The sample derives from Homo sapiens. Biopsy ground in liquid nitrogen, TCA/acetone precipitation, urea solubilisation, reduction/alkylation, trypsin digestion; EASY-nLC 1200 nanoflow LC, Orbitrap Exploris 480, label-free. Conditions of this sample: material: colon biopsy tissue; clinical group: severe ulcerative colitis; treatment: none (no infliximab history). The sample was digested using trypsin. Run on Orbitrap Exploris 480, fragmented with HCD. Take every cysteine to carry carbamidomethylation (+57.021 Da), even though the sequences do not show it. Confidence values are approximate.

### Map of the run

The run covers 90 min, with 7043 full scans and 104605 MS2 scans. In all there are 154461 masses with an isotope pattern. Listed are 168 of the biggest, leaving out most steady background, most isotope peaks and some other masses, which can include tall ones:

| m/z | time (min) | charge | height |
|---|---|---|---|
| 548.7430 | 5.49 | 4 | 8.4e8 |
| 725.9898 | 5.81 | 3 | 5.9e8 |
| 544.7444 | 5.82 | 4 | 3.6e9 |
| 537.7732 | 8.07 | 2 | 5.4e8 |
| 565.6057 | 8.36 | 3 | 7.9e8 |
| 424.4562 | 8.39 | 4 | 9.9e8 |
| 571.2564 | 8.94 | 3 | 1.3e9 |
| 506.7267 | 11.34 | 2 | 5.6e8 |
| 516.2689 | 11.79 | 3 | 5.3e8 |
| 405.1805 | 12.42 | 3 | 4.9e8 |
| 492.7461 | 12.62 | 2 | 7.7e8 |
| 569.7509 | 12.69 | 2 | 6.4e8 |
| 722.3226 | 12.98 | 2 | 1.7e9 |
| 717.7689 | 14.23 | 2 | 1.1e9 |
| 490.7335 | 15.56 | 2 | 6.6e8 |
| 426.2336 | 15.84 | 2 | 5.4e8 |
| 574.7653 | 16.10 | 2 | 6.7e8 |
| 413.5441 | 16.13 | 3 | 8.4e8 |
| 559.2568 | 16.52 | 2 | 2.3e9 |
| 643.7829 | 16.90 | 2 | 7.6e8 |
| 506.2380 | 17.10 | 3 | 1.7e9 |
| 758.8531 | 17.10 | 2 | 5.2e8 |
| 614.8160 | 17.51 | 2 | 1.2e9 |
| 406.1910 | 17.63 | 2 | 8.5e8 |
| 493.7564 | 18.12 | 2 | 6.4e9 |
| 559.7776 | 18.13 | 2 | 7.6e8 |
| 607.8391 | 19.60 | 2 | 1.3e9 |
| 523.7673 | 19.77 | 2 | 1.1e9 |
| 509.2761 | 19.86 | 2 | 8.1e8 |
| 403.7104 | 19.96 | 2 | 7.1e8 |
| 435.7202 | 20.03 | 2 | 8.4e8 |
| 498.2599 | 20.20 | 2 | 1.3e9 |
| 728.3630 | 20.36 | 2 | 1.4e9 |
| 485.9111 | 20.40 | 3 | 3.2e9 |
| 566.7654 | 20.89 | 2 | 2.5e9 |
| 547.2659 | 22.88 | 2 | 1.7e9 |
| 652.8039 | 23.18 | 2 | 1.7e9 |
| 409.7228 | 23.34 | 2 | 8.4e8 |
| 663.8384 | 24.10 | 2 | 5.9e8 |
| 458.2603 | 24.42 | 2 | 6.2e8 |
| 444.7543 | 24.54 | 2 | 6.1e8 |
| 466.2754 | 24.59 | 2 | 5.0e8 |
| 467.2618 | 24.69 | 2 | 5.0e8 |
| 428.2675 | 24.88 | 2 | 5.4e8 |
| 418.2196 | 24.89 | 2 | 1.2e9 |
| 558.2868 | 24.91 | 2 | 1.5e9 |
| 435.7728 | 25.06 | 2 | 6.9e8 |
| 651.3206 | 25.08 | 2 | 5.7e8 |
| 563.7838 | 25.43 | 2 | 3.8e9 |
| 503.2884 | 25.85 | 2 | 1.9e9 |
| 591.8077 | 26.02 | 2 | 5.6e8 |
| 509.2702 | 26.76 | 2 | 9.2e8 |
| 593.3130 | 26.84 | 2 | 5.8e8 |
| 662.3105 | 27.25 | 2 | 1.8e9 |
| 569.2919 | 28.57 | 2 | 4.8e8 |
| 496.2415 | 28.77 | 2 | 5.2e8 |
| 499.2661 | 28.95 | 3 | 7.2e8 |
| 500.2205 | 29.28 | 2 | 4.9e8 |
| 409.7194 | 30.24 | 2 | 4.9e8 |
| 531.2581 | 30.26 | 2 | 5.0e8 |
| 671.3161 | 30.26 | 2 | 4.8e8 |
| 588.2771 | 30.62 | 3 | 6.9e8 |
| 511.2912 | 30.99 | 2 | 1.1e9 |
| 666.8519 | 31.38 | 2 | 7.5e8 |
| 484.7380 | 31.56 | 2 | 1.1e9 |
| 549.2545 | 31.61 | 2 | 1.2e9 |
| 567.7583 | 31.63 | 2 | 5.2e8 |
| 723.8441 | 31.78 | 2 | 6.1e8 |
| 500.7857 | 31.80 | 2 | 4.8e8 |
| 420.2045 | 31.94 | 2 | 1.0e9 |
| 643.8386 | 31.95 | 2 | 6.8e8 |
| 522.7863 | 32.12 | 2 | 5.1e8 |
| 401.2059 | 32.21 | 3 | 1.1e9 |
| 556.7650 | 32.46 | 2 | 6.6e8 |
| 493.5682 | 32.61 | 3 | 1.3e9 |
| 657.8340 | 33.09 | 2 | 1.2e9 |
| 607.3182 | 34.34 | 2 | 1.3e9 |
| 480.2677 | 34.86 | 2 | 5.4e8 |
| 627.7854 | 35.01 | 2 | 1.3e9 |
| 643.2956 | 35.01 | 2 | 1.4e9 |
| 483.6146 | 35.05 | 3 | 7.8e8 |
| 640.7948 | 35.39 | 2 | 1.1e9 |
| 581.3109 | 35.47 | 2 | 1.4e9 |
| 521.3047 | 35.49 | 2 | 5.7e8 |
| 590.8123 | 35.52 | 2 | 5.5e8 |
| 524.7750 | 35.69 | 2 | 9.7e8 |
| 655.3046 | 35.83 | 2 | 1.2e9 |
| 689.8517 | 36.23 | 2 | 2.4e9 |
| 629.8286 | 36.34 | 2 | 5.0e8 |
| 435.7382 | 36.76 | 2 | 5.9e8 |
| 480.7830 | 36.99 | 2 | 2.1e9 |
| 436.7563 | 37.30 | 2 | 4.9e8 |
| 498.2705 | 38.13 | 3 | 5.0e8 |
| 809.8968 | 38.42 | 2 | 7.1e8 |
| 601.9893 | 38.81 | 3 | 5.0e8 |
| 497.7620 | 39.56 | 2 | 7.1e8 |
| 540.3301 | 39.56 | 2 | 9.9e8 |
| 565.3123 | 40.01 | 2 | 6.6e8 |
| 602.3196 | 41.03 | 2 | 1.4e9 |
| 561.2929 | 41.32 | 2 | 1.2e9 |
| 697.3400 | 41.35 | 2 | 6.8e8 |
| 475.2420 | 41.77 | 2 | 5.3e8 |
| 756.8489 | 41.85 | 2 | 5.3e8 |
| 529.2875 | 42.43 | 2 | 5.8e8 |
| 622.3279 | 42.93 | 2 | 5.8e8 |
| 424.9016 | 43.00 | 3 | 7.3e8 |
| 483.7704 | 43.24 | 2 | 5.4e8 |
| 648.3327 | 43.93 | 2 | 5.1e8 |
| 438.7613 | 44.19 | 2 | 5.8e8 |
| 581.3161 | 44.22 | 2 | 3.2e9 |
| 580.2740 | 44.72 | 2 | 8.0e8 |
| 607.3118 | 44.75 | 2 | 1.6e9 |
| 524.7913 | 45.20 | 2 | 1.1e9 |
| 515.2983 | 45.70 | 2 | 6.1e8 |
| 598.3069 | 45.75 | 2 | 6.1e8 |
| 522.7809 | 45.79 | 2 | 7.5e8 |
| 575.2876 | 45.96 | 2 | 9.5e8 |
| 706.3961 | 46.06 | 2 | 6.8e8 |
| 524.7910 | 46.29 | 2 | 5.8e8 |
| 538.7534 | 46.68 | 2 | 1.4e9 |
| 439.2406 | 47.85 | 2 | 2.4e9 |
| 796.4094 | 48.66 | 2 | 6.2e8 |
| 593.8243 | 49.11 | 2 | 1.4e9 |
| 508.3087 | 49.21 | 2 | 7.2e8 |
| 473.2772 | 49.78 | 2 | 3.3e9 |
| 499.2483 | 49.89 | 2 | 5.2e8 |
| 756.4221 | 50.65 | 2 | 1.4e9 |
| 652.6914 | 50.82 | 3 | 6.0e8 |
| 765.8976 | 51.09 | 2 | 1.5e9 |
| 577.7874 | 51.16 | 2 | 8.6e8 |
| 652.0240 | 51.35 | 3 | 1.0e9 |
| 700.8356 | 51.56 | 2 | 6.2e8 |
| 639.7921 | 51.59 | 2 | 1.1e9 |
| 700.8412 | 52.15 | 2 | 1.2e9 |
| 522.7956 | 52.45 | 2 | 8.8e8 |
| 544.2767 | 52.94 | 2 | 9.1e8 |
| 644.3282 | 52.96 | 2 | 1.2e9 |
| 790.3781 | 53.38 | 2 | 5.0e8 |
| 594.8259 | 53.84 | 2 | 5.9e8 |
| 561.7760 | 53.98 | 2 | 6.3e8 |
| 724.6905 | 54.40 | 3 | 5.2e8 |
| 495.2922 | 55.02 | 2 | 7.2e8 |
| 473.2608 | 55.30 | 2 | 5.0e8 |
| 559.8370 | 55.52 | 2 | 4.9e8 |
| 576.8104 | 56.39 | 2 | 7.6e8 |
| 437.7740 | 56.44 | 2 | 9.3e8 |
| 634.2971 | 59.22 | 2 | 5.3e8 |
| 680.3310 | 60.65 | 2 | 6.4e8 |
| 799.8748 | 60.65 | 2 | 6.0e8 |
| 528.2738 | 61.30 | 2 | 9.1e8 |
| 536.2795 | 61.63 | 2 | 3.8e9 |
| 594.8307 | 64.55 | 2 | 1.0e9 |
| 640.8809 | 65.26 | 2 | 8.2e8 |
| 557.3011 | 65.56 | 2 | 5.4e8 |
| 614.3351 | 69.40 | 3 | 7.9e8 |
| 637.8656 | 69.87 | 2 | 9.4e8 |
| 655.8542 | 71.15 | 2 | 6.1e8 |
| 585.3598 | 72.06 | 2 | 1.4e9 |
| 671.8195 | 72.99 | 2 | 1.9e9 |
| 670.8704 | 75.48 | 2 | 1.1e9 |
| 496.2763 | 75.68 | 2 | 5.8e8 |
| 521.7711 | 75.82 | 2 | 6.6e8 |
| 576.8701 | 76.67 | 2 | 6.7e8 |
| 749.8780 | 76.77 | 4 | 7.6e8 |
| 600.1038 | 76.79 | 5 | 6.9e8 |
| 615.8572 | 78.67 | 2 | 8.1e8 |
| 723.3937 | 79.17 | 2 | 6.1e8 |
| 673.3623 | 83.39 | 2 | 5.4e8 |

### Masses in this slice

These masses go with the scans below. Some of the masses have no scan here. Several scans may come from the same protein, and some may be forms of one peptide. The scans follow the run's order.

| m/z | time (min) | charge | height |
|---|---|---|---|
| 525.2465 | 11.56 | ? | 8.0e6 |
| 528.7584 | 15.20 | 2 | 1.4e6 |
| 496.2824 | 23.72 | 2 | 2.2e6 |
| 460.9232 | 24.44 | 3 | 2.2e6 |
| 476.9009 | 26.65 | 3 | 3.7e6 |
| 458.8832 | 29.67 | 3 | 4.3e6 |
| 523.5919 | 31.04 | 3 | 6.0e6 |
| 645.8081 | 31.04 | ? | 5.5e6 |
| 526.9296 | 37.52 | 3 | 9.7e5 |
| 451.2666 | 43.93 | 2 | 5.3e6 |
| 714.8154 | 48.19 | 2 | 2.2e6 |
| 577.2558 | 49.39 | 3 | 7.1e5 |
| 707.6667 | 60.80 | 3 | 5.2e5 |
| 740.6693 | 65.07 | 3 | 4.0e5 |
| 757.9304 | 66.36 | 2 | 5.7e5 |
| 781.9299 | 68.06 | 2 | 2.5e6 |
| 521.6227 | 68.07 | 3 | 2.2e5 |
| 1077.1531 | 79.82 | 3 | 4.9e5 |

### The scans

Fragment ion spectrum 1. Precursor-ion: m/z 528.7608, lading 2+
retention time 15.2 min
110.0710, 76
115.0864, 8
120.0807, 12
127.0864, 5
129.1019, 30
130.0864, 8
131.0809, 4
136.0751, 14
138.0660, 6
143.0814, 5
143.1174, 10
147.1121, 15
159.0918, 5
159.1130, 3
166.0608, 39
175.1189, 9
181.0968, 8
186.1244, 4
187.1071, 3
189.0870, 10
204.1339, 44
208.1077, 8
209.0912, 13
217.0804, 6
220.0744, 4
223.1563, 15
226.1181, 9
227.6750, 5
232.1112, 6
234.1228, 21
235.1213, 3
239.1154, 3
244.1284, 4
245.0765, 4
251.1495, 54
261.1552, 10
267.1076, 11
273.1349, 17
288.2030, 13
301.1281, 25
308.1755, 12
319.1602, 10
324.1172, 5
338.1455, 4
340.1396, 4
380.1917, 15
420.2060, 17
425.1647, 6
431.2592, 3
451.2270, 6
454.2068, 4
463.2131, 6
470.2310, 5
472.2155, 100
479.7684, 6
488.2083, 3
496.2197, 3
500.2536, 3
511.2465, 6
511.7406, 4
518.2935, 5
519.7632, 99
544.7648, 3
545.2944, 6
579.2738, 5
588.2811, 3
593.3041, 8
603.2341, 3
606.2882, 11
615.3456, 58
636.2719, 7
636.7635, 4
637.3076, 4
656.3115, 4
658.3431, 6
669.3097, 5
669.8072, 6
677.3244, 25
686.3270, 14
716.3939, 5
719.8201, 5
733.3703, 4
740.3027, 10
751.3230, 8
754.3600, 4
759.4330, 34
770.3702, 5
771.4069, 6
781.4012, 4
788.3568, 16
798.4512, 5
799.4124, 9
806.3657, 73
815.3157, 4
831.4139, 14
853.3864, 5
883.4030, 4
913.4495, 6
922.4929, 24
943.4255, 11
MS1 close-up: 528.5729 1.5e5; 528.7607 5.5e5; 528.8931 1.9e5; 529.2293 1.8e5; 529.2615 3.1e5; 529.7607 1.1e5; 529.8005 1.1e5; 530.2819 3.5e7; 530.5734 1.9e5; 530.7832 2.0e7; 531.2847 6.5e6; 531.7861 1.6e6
First choice: IHEAWTDGK - almost certain, 99%
From: Alpha-actinin-1 (ACTN1, P12814) (or a close relative)
Ion assignments: 472.2155 -> y8 2+, 110.0710 -> Imm-H, 806.3657 -> y7, 251.1495 -> b2, 204.1339 -> y2, 129.1019 -> y1-H2O, 677.3244 -> y6, 420.2060 -> y4, 788.3568 -> y7-H2O, 147.1121 -> y1, 380.1917 -> b3, 223.1563 -> a2, 606.2882 -> y5, 943.4255 -> y8, 267.1076 -> internal-HE, 189.0870 -> internal-TD-CO, 319.1602 -> y3, 226.1181 -> b4 2+, 130.0864 -> y1-NH3, 217.0804 -> internal-TD, 463.2131 -> y8-H2O 2+, 451.2270 -> b4, 159.0918 -> Imm-W, 853.3864 -> b7, 186.1244 -> y2-H2O, 338.1455 -> internal-HEA, 637.3076 -> b5, 239.1154 -> internal-HE-CO, 187.1071 -> y2-NH3, 588.2811 -> y5-H2O

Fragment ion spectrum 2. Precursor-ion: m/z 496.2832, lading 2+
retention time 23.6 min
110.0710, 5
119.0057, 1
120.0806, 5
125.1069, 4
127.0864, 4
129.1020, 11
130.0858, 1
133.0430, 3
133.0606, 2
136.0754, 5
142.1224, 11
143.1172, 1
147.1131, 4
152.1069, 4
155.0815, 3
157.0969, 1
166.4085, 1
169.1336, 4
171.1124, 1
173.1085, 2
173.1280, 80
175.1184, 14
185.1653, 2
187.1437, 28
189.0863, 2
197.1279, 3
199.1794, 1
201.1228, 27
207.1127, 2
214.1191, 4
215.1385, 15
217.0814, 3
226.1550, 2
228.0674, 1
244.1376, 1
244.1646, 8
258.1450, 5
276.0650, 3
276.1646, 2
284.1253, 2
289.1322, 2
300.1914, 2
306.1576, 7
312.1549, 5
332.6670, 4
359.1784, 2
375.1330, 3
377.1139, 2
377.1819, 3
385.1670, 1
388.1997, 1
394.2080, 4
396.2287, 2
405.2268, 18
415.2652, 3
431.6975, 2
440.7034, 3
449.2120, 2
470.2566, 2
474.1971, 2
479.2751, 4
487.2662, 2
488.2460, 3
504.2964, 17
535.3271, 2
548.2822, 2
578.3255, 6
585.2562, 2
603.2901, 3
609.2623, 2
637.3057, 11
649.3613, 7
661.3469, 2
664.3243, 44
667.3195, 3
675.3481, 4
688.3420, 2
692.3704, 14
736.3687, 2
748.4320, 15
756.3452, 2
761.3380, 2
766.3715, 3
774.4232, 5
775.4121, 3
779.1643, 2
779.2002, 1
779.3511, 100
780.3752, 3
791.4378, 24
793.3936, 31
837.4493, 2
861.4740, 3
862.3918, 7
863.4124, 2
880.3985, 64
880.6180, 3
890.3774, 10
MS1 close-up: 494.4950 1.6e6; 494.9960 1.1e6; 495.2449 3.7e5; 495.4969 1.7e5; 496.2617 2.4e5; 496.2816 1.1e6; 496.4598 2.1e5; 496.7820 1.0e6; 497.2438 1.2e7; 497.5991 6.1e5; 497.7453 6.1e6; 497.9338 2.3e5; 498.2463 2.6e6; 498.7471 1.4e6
First choice: SIVNYK(+43.01)PK - highly likely, 90%
From: Alpha-actinin-1 (ACTN1, P12814)
Ion assignments: 173.1280 -> a2, 201.1228 -> b2, 791.4378 -> y6, 692.3704 -> y5, 129.1020 -> y1-H2O, 244.1646 -> y2, 578.3255 -> y4, 136.0754 -> Imm-Y, 675.3481 -> y5-NH3, 147.1131 -> y1, 377.1819 -> internal-VNY, 415.2652 -> y3, 449.2120 -> internal-NYK(+43.01), 226.1550 -> y2-H2O, 548.2822 -> internal-VNYK(+43.01), 300.1914 -> b3, 130.0858 -> y1-NH3

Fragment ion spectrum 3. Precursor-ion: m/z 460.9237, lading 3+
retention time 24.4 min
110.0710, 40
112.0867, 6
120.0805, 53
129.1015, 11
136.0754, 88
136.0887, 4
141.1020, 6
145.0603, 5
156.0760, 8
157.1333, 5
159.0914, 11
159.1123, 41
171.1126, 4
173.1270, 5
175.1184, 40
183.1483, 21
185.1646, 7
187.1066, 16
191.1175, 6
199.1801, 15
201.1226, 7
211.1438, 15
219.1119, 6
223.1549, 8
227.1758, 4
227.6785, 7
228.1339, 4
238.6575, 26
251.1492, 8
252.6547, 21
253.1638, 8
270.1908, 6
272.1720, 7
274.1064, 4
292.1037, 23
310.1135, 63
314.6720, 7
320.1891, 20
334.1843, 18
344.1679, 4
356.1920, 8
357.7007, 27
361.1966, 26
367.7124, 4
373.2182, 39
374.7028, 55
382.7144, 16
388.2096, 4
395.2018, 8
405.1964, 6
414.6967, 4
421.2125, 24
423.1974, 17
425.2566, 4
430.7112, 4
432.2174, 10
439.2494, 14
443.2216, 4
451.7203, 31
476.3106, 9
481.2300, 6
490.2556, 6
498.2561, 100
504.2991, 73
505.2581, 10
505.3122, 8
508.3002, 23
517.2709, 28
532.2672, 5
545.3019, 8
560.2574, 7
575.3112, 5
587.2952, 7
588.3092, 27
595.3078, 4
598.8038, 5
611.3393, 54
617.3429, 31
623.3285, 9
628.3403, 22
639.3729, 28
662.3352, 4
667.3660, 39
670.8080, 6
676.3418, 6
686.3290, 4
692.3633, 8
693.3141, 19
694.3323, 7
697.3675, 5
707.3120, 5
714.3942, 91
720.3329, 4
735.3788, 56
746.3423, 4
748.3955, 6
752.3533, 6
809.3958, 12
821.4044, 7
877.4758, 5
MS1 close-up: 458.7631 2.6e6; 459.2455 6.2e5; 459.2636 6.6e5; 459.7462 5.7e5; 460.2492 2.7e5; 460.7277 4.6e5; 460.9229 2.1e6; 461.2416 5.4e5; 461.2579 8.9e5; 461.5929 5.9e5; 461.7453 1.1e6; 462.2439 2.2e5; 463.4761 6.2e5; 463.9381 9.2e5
First choice: LRPHYPLMPTR - almost certain, 99%
From: Methionine aminopeptidase 1 (METAP1, P53582)
Ion assignments: 714.3942 -> y6, 136.0754 -> Imm-Y, 504.2991 -> b4, 110.0710 -> Imm-H, 175.1184 -> y1, 667.3660 -> b5, 373.2182 -> y3, 617.3429 -> y5, 639.3729 -> a5, 357.7007 -> y6 2+, 252.6547 -> b4 2+, 334.1843 -> b5 2+, 382.7144 -> b6 2+, 439.2494 -> b7 2+, 476.3106 -> a4, 253.1638 -> b2-NH3, 356.1920 -> y3-NH3, 270.1908 -> b2, 112.0867 -> Imm-R-NH3, 697.3675 -> y6-NH3, 595.3078 -> b10-NH3 2+

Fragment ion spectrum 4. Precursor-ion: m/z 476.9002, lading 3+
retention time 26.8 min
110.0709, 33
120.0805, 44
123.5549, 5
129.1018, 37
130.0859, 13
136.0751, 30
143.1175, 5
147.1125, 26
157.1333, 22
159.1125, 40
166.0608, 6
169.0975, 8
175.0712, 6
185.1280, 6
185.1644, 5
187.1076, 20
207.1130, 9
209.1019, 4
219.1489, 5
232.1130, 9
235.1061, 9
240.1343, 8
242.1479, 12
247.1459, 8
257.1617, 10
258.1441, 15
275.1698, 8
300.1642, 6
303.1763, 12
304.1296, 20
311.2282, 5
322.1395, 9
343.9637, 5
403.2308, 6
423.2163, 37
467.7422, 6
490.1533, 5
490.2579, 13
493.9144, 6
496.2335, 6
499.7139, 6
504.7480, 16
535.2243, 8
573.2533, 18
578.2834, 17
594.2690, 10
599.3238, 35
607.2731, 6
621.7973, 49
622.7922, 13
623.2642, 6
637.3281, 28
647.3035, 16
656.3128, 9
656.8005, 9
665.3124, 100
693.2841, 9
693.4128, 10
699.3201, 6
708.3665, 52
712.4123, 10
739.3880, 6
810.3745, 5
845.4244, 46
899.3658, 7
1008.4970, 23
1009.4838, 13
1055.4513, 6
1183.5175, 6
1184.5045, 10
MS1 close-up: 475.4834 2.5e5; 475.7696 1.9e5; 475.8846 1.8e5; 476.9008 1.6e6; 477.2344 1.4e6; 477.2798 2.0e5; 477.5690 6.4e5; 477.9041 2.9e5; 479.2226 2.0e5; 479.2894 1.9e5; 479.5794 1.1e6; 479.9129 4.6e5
First choice: VSSFYHAFSGAQK - almost certain, 99%
From: Alpha-actinin-1 (ACTN1, P12814) (or a close relative)
Ion assignments: 665.3124 -> y12 2+, 708.3665 -> y7, 621.7973 -> y11 2+, 845.4244 -> y8, 120.0805 -> Imm-F, 159.1125 -> a2, 129.1018 -> y1-H2O, 423.2163 -> y8 2+, 110.0709 -> Imm-H, 136.0751 -> Imm-Y, 637.3281 -> y6, 147.1125 -> y1, 1008.4970 -> y9, 187.1076 -> b2, 304.1296 -> internal-SSF-H2O, 578.2834 -> y10 2+, 504.7480 -> y9 2+, 258.1441 -> y2-NH3, 490.2579 -> y5, 130.0859 -> y1-NH3, 257.1617 -> y2-H2O, 656.3128 -> y12-H2O 2+, 235.1061 -> internal-SF, 207.1130 -> internal-SF-CO, 322.1395 -> internal-SSF, 656.8005 -> y12-NH3 2+, 275.1698 -> y2, 169.0975 -> b2-H2O, 403.2308 -> y4, 175.0712 -> internal-SS, 496.2335 -> y9-NH3 2+, 209.1019 -> internal-HA

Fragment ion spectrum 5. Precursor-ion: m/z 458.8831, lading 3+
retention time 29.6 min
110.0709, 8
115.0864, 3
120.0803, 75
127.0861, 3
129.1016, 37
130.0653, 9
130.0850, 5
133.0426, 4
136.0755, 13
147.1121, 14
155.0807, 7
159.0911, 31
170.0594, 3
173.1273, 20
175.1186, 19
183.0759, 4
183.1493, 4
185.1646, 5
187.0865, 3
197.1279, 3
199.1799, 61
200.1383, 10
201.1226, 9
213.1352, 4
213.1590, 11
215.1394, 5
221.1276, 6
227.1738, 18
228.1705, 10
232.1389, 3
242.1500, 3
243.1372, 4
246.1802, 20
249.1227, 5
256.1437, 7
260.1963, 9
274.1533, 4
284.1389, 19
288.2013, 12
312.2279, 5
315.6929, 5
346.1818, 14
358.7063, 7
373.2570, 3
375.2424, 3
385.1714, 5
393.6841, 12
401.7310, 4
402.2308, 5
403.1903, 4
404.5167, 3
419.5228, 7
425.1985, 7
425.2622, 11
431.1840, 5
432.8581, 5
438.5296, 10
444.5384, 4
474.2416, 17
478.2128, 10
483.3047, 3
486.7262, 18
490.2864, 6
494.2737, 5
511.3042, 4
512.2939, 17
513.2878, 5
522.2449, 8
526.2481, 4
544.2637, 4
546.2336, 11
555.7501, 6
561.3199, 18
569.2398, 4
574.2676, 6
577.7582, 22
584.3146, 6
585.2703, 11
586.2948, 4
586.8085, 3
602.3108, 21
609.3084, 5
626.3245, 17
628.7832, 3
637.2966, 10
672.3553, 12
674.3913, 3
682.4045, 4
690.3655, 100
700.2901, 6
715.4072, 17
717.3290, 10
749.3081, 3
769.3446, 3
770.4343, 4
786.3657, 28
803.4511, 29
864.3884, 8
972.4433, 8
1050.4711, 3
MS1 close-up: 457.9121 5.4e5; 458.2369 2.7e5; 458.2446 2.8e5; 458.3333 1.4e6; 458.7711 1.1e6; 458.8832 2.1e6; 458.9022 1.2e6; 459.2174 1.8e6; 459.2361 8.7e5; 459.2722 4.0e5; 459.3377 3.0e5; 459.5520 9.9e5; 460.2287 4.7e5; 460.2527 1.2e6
First choice: TFT(-18.01)AWCNSHLR - highly likely, 90%
From: Alpha-actinin-1 (ACTN1, P12814) (or a close relative)
Ion assignments: 120.0803 -> Imm-F, 159.0911 -> Imm-W, 786.3657 -> y6, 175.1186 -> y1, 486.7262 -> y7 2+, 512.2939 -> y4, 288.2013 -> y2, 393.6841 -> y6 2+, 425.2622 -> y3, 637.2966 -> y10 2+, 478.2128 -> y7-NH3 2+, 972.4433 -> y7, 110.0709 -> Imm-H, 522.2449 -> y8 2+, 425.1985 -> y10 3+, 221.1276 -> a2, 609.3084 -> y5-NH3, 249.1227 -> b2, 385.1714 -> y6-NH3 2+, 403.1903 -> b4, 133.0426 -> Imm-C(cam), 213.1352 -> y3 2+, 769.3446 -> y6-NH3, 628.7832 -> y10-NH3 2+, 749.3081 -> b6

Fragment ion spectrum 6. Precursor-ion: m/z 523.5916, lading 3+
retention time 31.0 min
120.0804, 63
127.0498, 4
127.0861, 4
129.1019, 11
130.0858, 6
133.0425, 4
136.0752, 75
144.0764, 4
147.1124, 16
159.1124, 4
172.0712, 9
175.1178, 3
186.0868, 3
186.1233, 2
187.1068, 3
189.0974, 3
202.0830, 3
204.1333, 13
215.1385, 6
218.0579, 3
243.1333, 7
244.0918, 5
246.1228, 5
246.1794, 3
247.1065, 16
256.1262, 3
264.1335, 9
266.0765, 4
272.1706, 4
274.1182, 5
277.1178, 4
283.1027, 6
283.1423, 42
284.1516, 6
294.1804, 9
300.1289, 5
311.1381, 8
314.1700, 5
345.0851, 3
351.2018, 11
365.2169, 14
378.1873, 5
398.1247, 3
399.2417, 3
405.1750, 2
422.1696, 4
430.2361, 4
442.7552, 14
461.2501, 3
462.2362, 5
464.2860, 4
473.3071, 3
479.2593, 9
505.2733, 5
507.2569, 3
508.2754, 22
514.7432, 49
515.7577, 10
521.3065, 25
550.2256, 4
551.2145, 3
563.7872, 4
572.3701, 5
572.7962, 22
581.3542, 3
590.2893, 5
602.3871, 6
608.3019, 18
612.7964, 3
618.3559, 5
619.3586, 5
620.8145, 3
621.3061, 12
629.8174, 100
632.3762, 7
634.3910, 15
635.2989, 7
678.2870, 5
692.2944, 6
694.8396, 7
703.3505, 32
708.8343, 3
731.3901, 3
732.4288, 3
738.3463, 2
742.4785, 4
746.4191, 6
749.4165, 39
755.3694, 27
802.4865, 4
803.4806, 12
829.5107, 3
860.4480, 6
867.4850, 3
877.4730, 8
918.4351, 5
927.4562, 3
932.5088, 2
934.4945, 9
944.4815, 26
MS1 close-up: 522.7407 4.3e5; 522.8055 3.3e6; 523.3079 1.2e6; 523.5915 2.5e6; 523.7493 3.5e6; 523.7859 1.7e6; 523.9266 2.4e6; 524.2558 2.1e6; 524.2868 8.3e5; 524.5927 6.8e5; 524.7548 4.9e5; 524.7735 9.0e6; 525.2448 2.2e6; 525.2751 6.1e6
First choice: YFNEMSAQGLRPR - almost certain, 99%
From: Coiled-coil domain-containing protein 6 (CCDC6, Q16204)
Ion assignments: 629.8174 -> y11 2+, 136.0752 -> Imm-Y, 120.0804 -> Imm-F, 283.1423 -> a2, 703.3505 -> y12 2+, 508.2754 -> y9 2+, 572.7962 -> y10 2+, 442.7552 -> y8 2+, 621.3061 -> y11-NH3 2+, 311.1381 -> b2, 694.8396 -> y12-NH3 2+, 244.0918 -> internal-NE, 272.1706 -> y2, 563.7872 -> y10-H2O 2+, 175.1178 -> y1, 399.2417 -> y7 2+, 620.8145 -> y11-H2O 2+, 581.3542 -> y5-NH3, 186.0868 -> internal-QG
Probably co-isolated: QYFEQFGK, charge 2, m/z 523.75; its peaks: 147.1124 -> y1, 204.1333 -> y2, 351.2018 -> y3, 479.2593 -> y4, 608.3019 -> y5, 755.3694 -> y6, 918.4351 -> y7

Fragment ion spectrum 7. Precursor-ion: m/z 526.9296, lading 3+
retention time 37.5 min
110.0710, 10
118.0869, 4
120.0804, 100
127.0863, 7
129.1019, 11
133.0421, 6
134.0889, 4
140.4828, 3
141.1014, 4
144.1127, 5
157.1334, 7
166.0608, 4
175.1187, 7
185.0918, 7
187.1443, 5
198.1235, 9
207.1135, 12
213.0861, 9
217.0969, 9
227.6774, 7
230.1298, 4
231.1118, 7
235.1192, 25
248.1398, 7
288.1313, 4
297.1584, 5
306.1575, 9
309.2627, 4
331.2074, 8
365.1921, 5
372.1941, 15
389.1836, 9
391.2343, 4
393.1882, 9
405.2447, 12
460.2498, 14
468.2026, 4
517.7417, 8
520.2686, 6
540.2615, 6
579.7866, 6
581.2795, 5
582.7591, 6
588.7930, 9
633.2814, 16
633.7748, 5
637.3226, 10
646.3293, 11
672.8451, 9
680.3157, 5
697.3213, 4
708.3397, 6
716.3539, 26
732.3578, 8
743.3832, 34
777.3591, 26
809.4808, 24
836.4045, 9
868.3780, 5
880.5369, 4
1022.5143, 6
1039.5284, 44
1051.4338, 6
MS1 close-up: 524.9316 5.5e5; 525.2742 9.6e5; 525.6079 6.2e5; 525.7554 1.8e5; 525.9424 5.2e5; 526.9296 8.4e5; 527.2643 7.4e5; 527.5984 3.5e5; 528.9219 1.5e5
First choice: FSAPHPAQPWEGVR - almost certain, 99%
From: Carboxylesterase 3 (CES3, Q6UWW8)
Ion assignments: 120.0804 -> Imm-F, 1039.5284 -> y9, 743.3832 -> y6, 716.3539 -> y13 2+, 235.1192 -> internal-PH, 372.1941 -> y6 2+, 460.2498 -> y4, 207.1135 -> a2, 646.3293 -> y5, 110.0710 -> Imm-H, 637.3226 -> y11 2+, 836.4045 -> b8, 393.1882 -> internal-SAPH, 306.1575 -> internal-APH, 588.7930 -> y10 2+, 672.8451 -> y12 2+, 217.0969 -> b2-H2O, 331.2074 -> y3, 175.1187 -> y1, 540.2615 -> b5, 708.3397 -> b7, 520.2686 -> y9 2+, 579.7866 -> y10-H2O 2+, 288.1313 -> b3-H2O

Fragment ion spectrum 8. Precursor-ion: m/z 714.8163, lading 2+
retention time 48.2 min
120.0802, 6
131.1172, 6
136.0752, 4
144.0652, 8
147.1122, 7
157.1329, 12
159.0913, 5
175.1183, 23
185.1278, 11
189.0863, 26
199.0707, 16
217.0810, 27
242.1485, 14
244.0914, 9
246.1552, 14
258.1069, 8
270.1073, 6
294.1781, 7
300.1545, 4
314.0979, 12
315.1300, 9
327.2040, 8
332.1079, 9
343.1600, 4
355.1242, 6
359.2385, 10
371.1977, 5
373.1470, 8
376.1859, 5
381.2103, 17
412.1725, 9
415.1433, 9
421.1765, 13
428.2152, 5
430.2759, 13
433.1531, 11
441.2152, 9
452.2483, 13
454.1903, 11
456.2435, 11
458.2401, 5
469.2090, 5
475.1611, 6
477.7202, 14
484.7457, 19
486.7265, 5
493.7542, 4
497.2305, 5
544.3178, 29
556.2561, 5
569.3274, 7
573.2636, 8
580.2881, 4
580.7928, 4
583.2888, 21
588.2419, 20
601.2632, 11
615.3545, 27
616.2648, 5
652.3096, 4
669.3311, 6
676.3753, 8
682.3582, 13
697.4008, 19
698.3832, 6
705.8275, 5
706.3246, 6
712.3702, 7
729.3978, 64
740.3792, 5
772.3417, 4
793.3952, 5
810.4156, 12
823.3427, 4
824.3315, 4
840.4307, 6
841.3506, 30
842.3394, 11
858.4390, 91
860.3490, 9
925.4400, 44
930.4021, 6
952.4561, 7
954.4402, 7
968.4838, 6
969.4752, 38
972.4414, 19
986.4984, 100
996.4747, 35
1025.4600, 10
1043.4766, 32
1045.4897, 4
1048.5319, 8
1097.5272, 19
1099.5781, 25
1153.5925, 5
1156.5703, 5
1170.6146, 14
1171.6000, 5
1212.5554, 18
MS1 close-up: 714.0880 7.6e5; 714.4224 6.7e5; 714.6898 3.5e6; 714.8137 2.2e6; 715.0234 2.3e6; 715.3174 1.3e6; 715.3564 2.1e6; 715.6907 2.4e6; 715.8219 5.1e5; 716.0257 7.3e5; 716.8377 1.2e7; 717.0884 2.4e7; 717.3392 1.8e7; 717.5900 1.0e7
First choice: DTDTADQVMASFK - almost certain, 99%
From: Alpha-actinin-1 (ACTN1, P12814)
Ion assignments: 925.4400 -> y8, 996.4747 -> y9, 217.0810 -> b2, 189.0863 -> a2, 583.2888 -> y5, 1097.5272 -> y10, 1212.5554 -> y11, 381.2103 -> y3, 199.0707 -> b2-H2O, 682.3582 -> y6, 452.2483 -> y4, 810.4156 -> y7, 314.0979 -> b3-H2O, 433.1531 -> b4, 315.1300 -> internal-ADQ, 415.1433 -> b4-H2O, 332.1079 -> b3, 294.1781 -> y2, 147.1122 -> y1, 120.0802 -> Imm-F, 793.3952 -> y7-NH3, 343.1600 -> internal-DQV

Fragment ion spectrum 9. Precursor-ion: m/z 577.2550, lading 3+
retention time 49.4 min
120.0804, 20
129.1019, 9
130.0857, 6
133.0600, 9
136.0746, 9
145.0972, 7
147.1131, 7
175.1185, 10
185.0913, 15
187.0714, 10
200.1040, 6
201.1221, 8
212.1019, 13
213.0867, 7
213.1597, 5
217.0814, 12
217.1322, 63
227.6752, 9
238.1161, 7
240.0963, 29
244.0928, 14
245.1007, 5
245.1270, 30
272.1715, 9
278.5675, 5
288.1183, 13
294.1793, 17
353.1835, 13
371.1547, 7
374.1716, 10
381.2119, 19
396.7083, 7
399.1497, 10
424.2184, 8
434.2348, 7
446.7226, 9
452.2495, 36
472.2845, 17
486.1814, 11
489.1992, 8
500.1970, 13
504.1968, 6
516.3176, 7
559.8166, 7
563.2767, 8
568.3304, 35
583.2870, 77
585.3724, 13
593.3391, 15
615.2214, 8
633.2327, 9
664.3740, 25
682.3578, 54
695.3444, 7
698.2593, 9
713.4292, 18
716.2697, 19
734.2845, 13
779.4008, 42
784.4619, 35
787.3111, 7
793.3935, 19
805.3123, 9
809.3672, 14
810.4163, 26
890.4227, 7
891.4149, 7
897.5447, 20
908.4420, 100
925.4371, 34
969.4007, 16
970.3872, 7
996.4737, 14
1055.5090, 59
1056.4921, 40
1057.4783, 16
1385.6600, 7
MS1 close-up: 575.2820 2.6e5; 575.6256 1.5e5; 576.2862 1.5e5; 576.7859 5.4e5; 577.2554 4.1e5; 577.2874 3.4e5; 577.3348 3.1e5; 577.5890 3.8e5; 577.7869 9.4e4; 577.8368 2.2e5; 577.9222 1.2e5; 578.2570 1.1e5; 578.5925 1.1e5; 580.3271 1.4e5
Compared with scan 8, this peptide measures about 301.13 Da heavier. The peaks in common include scan 8's y2, y3, y4, y5, y6, y7, y8 and y9. Shifted by that mass: scan 8's b3 to 633.2327 (b6 here), b4 to 734.2845 (b7 here).
First choice: ETADTDTADQVMASFK - almost certain, 99%
From: Alpha-actinin-1 (ACTN1, P12814)
Ion assignments: 583.2870 -> y5, 682.3578 -> y6, 452.2495 -> y4, 925.4371 -> y8, 810.4163 -> y7, 120.0804 -> Imm-F, 793.3935 -> y7-NH3, 381.2119 -> y3, 716.2697 -> b7-H2O, 294.1793 -> y2, 996.4737 -> y9, 288.1183 -> internal-TAD, 500.1970 -> b5-H2O, 734.2845 -> b7, 399.1497 -> b4-H2O, 805.3123 -> b8, 633.2327 -> b6, 129.1019 -> y1-H2O, 615.2214 -> b6-H2O, 396.7083 -> y7-H2O 2+, 787.3111 -> b8-H2O, 213.0867 -> b2-H2O, 147.1131 -> y1, 434.2348 -> y4-H2O, 130.0857 -> y1-NH3

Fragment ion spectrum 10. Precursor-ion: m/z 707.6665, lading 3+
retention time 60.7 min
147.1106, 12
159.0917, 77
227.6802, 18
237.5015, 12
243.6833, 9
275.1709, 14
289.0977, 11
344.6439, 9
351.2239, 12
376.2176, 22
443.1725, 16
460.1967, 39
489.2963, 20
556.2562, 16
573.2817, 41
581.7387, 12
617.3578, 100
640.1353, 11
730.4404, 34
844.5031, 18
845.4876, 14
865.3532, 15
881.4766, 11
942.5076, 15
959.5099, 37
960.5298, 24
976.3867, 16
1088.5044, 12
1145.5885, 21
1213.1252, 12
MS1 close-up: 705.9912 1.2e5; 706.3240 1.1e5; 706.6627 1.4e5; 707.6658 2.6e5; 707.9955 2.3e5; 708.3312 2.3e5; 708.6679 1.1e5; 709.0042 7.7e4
First choice: CQK(+43.01)ICDQWDNLGALTQK - highly likely, 85%
From: Alpha-actinin-1 (ACTN1, P12814)
Ion assignments: 617.3578 -> y6, 159.0917 -> Imm-W, 573.2817 -> b4, 460.1967 -> b3, 959.5099 -> y9, 730.4404 -> y7, 376.2176 -> y3, 1145.5885 -> y10, 489.2963 -> y4, 844.5031 -> y8, 443.1725 -> b3-NH3, 976.3867 -> b7, 556.2562 -> b4-NH3, 942.5076 -> y9-NH3, 275.1709 -> y2, 147.1106 -> y1, 581.7387 -> b8 2+, 289.0977 -> b2

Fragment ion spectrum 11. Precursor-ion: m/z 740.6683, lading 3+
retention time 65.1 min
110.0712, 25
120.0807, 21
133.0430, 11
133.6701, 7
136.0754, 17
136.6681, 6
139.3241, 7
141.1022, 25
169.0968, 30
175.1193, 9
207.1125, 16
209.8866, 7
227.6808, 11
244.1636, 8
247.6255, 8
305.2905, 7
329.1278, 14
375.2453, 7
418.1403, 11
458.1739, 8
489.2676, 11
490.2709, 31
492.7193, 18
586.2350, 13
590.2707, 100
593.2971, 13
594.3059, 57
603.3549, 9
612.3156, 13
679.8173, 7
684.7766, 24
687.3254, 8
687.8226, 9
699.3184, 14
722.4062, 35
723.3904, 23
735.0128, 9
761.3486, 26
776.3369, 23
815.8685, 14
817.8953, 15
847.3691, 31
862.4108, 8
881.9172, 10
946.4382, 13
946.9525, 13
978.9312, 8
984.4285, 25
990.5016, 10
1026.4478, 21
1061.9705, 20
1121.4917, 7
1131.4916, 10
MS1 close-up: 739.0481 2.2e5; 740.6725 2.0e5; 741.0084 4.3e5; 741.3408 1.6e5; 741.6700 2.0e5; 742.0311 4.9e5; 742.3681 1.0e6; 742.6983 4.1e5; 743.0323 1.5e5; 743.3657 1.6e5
First choice: PACEQIYNLFHAADPCASR - almost certain, 99%
From: Membrane-associated phosphatidylinositol transfer protein 1 (PITPNM1, O00562)
Ion assignments: 590.2707 -> y5, 847.3691 -> y8, 169.0968 -> b2, 761.3486 -> y13 2+, 984.4285 -> y9, 110.0712 -> Imm-H, 141.1022 -> a2, 776.3369 -> y7, 1026.4478 -> y17 2+, 120.0807 -> Imm-F, 1061.9705 -> y18 2+, 492.7193 -> y9 2+, 136.0754 -> Imm-Y, 817.8953 -> y14 2+, 815.8685 -> b14 2+, 329.1278 -> b3, 699.3184 -> b6, 946.4382 -> y16 2+, 586.2350 -> b5, 133.0430 -> Imm-C(cam), 418.1403 -> internal-CEQ, 1131.4916 -> y10, 881.9172 -> y15 2+, 175.1193 -> y1, 687.8226 -> b11 2+ isotope, 687.3254 -> b11 2+, 458.1739 -> b4, 679.8173 -> y12 2+

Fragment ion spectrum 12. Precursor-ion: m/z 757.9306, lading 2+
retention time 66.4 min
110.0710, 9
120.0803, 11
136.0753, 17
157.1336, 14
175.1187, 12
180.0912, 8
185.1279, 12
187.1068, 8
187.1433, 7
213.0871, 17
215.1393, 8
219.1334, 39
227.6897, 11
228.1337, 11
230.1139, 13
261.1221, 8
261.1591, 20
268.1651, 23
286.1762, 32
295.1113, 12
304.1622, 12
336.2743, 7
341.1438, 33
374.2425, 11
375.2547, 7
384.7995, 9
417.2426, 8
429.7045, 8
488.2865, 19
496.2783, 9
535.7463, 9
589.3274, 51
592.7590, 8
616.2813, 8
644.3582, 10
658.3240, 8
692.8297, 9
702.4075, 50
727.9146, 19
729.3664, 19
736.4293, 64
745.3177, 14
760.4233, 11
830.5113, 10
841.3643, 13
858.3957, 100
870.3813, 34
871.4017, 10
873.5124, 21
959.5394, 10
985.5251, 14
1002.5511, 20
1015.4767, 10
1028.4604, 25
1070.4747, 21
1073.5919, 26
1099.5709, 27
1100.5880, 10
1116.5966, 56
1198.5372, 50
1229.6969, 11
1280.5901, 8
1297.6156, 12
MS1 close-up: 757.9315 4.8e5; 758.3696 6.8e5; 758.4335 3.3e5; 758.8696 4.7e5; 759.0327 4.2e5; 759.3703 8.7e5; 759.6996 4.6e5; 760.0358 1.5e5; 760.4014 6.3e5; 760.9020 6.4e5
First choice: LATLNEK(+43.01)LTALER - highly likely, 90%
From: Protein BRICK1 (BRK1, Q8WUW1)
Ion assignments: 1116.5966 -> y9, 589.3274 -> y5, 702.4075 -> y6, 286.1762 -> b3, 1099.5709 -> y9-NH3, 268.1651 -> b3-H2O, 873.5124 -> y7, 1002.5511 -> y8, 488.2865 -> y4, 985.5251 -> y8-NH3, 157.1336 -> a2, 304.1622 -> y2, 185.1279 -> b2, 175.1187 -> y1, 1229.6969 -> y10, 496.2783 -> b5-NH3, 417.2426 -> y3

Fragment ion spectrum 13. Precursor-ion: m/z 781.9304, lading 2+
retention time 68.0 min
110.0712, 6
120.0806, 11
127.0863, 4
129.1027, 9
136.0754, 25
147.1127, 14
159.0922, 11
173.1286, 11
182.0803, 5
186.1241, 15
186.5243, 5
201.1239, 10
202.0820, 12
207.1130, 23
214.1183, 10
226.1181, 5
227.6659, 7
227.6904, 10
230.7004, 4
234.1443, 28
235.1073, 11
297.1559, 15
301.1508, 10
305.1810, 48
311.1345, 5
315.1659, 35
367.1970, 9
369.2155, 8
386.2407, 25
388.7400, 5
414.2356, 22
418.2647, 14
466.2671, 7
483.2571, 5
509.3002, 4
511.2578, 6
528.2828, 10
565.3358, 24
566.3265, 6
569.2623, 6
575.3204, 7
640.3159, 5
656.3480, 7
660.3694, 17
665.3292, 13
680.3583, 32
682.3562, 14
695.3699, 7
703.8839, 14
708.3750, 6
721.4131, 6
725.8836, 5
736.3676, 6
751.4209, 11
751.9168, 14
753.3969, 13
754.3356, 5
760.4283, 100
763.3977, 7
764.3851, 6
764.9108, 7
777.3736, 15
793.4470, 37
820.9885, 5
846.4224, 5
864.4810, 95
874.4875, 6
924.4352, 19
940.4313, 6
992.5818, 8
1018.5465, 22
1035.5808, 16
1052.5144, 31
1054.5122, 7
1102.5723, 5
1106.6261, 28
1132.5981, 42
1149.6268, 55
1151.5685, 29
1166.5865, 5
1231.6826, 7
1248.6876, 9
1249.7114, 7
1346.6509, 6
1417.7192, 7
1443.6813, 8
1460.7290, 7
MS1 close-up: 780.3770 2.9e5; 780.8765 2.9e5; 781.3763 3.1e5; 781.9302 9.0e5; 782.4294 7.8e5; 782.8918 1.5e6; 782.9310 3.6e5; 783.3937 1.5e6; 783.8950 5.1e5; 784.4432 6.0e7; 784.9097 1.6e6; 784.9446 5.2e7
First choice: ISNVNK(+43.01)ALDFIASK - highly likely, 90%
From: Alpha-actinin-1 (ACTN1, P12814)
Ion assignments: 864.4810 -> y8, 1149.6268 -> y10, 305.1810 -> y3, 1132.5981 -> y10-NH3, 793.4470 -> y7, 315.1659 -> b3, 680.3583 -> y6, 234.1443 -> y2, 386.2407 -> a4, 565.3358 -> y5, 414.2356 -> b4, 1018.5465 -> y9-NH3, 1035.5808 -> y9, 186.1241 -> internal-NV-CO, 297.1559 -> b3-H2O, 682.3562 -> b6-NH3, 418.2647 -> y4, 147.1127 -> y1, 753.3969 -> b7-NH3, 202.0820 -> internal-SN, 173.1286 -> a2, 120.0806 -> Imm-F, 201.1239 -> b2, 528.2828 -> b5, 301.1508 -> internal-SNV, 214.1183 -> internal-NV, 1248.6876 -> y11, 129.1027 -> y1-H2O, 1231.6826 -> y11-NH3, 575.3204 -> y10 2+, 656.3480 -> b12-H2O 2+, 511.2578 -> b5-NH3

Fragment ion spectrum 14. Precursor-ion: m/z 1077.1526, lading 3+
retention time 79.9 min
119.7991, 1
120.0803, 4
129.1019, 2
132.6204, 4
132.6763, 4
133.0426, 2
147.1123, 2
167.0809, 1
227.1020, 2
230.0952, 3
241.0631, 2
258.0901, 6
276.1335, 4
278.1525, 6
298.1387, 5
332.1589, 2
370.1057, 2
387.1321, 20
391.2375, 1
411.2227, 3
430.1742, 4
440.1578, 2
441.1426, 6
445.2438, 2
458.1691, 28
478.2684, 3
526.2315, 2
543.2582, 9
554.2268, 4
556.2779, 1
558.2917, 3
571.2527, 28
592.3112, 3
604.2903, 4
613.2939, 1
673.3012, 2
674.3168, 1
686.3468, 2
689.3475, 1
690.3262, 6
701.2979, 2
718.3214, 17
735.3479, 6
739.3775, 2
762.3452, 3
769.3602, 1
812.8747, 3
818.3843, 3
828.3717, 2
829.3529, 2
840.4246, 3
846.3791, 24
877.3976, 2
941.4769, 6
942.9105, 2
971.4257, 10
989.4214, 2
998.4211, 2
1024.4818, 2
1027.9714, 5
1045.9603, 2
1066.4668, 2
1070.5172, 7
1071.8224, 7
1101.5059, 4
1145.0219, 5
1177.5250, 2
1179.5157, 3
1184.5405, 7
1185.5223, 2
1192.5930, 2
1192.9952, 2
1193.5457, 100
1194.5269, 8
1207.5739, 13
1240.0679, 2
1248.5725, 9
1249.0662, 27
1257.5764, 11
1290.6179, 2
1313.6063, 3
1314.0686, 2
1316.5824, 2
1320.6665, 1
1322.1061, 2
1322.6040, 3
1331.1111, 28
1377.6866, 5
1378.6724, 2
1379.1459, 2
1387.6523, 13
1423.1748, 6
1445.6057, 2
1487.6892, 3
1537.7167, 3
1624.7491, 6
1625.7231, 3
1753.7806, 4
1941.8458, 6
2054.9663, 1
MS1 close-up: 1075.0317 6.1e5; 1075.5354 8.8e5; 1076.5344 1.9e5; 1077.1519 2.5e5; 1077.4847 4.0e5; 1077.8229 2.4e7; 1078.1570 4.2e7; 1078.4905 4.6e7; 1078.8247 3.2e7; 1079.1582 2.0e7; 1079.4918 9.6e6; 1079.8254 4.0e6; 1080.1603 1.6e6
First choice: no reliable match

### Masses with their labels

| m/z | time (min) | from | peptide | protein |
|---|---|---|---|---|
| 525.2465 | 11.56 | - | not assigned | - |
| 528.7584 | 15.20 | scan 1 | IHEAWTDGK | ACTN1 (or a close relative) |
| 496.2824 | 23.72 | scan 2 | SIVNYK(+43.01)PK | ACTN1 |
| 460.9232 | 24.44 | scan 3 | LRPHYPLMPTR | METAP1 |
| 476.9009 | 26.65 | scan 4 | VSSFYHAFSGAQK | ACTN1 (or a close relative) |
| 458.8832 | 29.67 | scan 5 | TFT(-18.01)AWCNSHLR | ACTN1 (or a close relative) |
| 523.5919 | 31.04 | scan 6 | YFNEMSAQGLRPR | CCDC6 |
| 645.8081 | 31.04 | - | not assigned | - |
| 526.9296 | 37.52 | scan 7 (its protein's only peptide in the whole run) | FSAPHPAQPWEGVR | CES3 (rests on one peptide) |
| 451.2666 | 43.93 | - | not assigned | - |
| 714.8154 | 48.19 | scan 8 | DTDTADQVMASFK | ACTN1 |
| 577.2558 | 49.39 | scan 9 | ETADTDTADQVMASFK | ACTN1 |
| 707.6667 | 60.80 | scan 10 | CQK(+43.01)ICDQWDNLGALTQK | ACTN1 |
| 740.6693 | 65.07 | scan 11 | PACEQIYNLFHAADPCASR | PITPNM1 |
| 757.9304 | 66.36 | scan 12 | LATLNEK(+43.01)LTALER | BRK1 |
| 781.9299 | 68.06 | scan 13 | ISNVNK(+43.01)ALDFIASK | ACTN1 |
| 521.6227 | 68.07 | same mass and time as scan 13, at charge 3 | ISNVNK(+43.01)ALDFIASK | ACTN1 |
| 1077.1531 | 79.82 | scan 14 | not assigned | - |

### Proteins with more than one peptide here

- Scans 1, 2, 4, 5, 8, 9, 10 and 13: 8 peptides of Alpha-actinin-1 (ACTN1, P12814). These scans cover residues 36-46, 90-103, 242-254, 405-413, 476-492, 677-684 and 819-834 of its 892 residues. 3 of the peptides could also come from a close relative.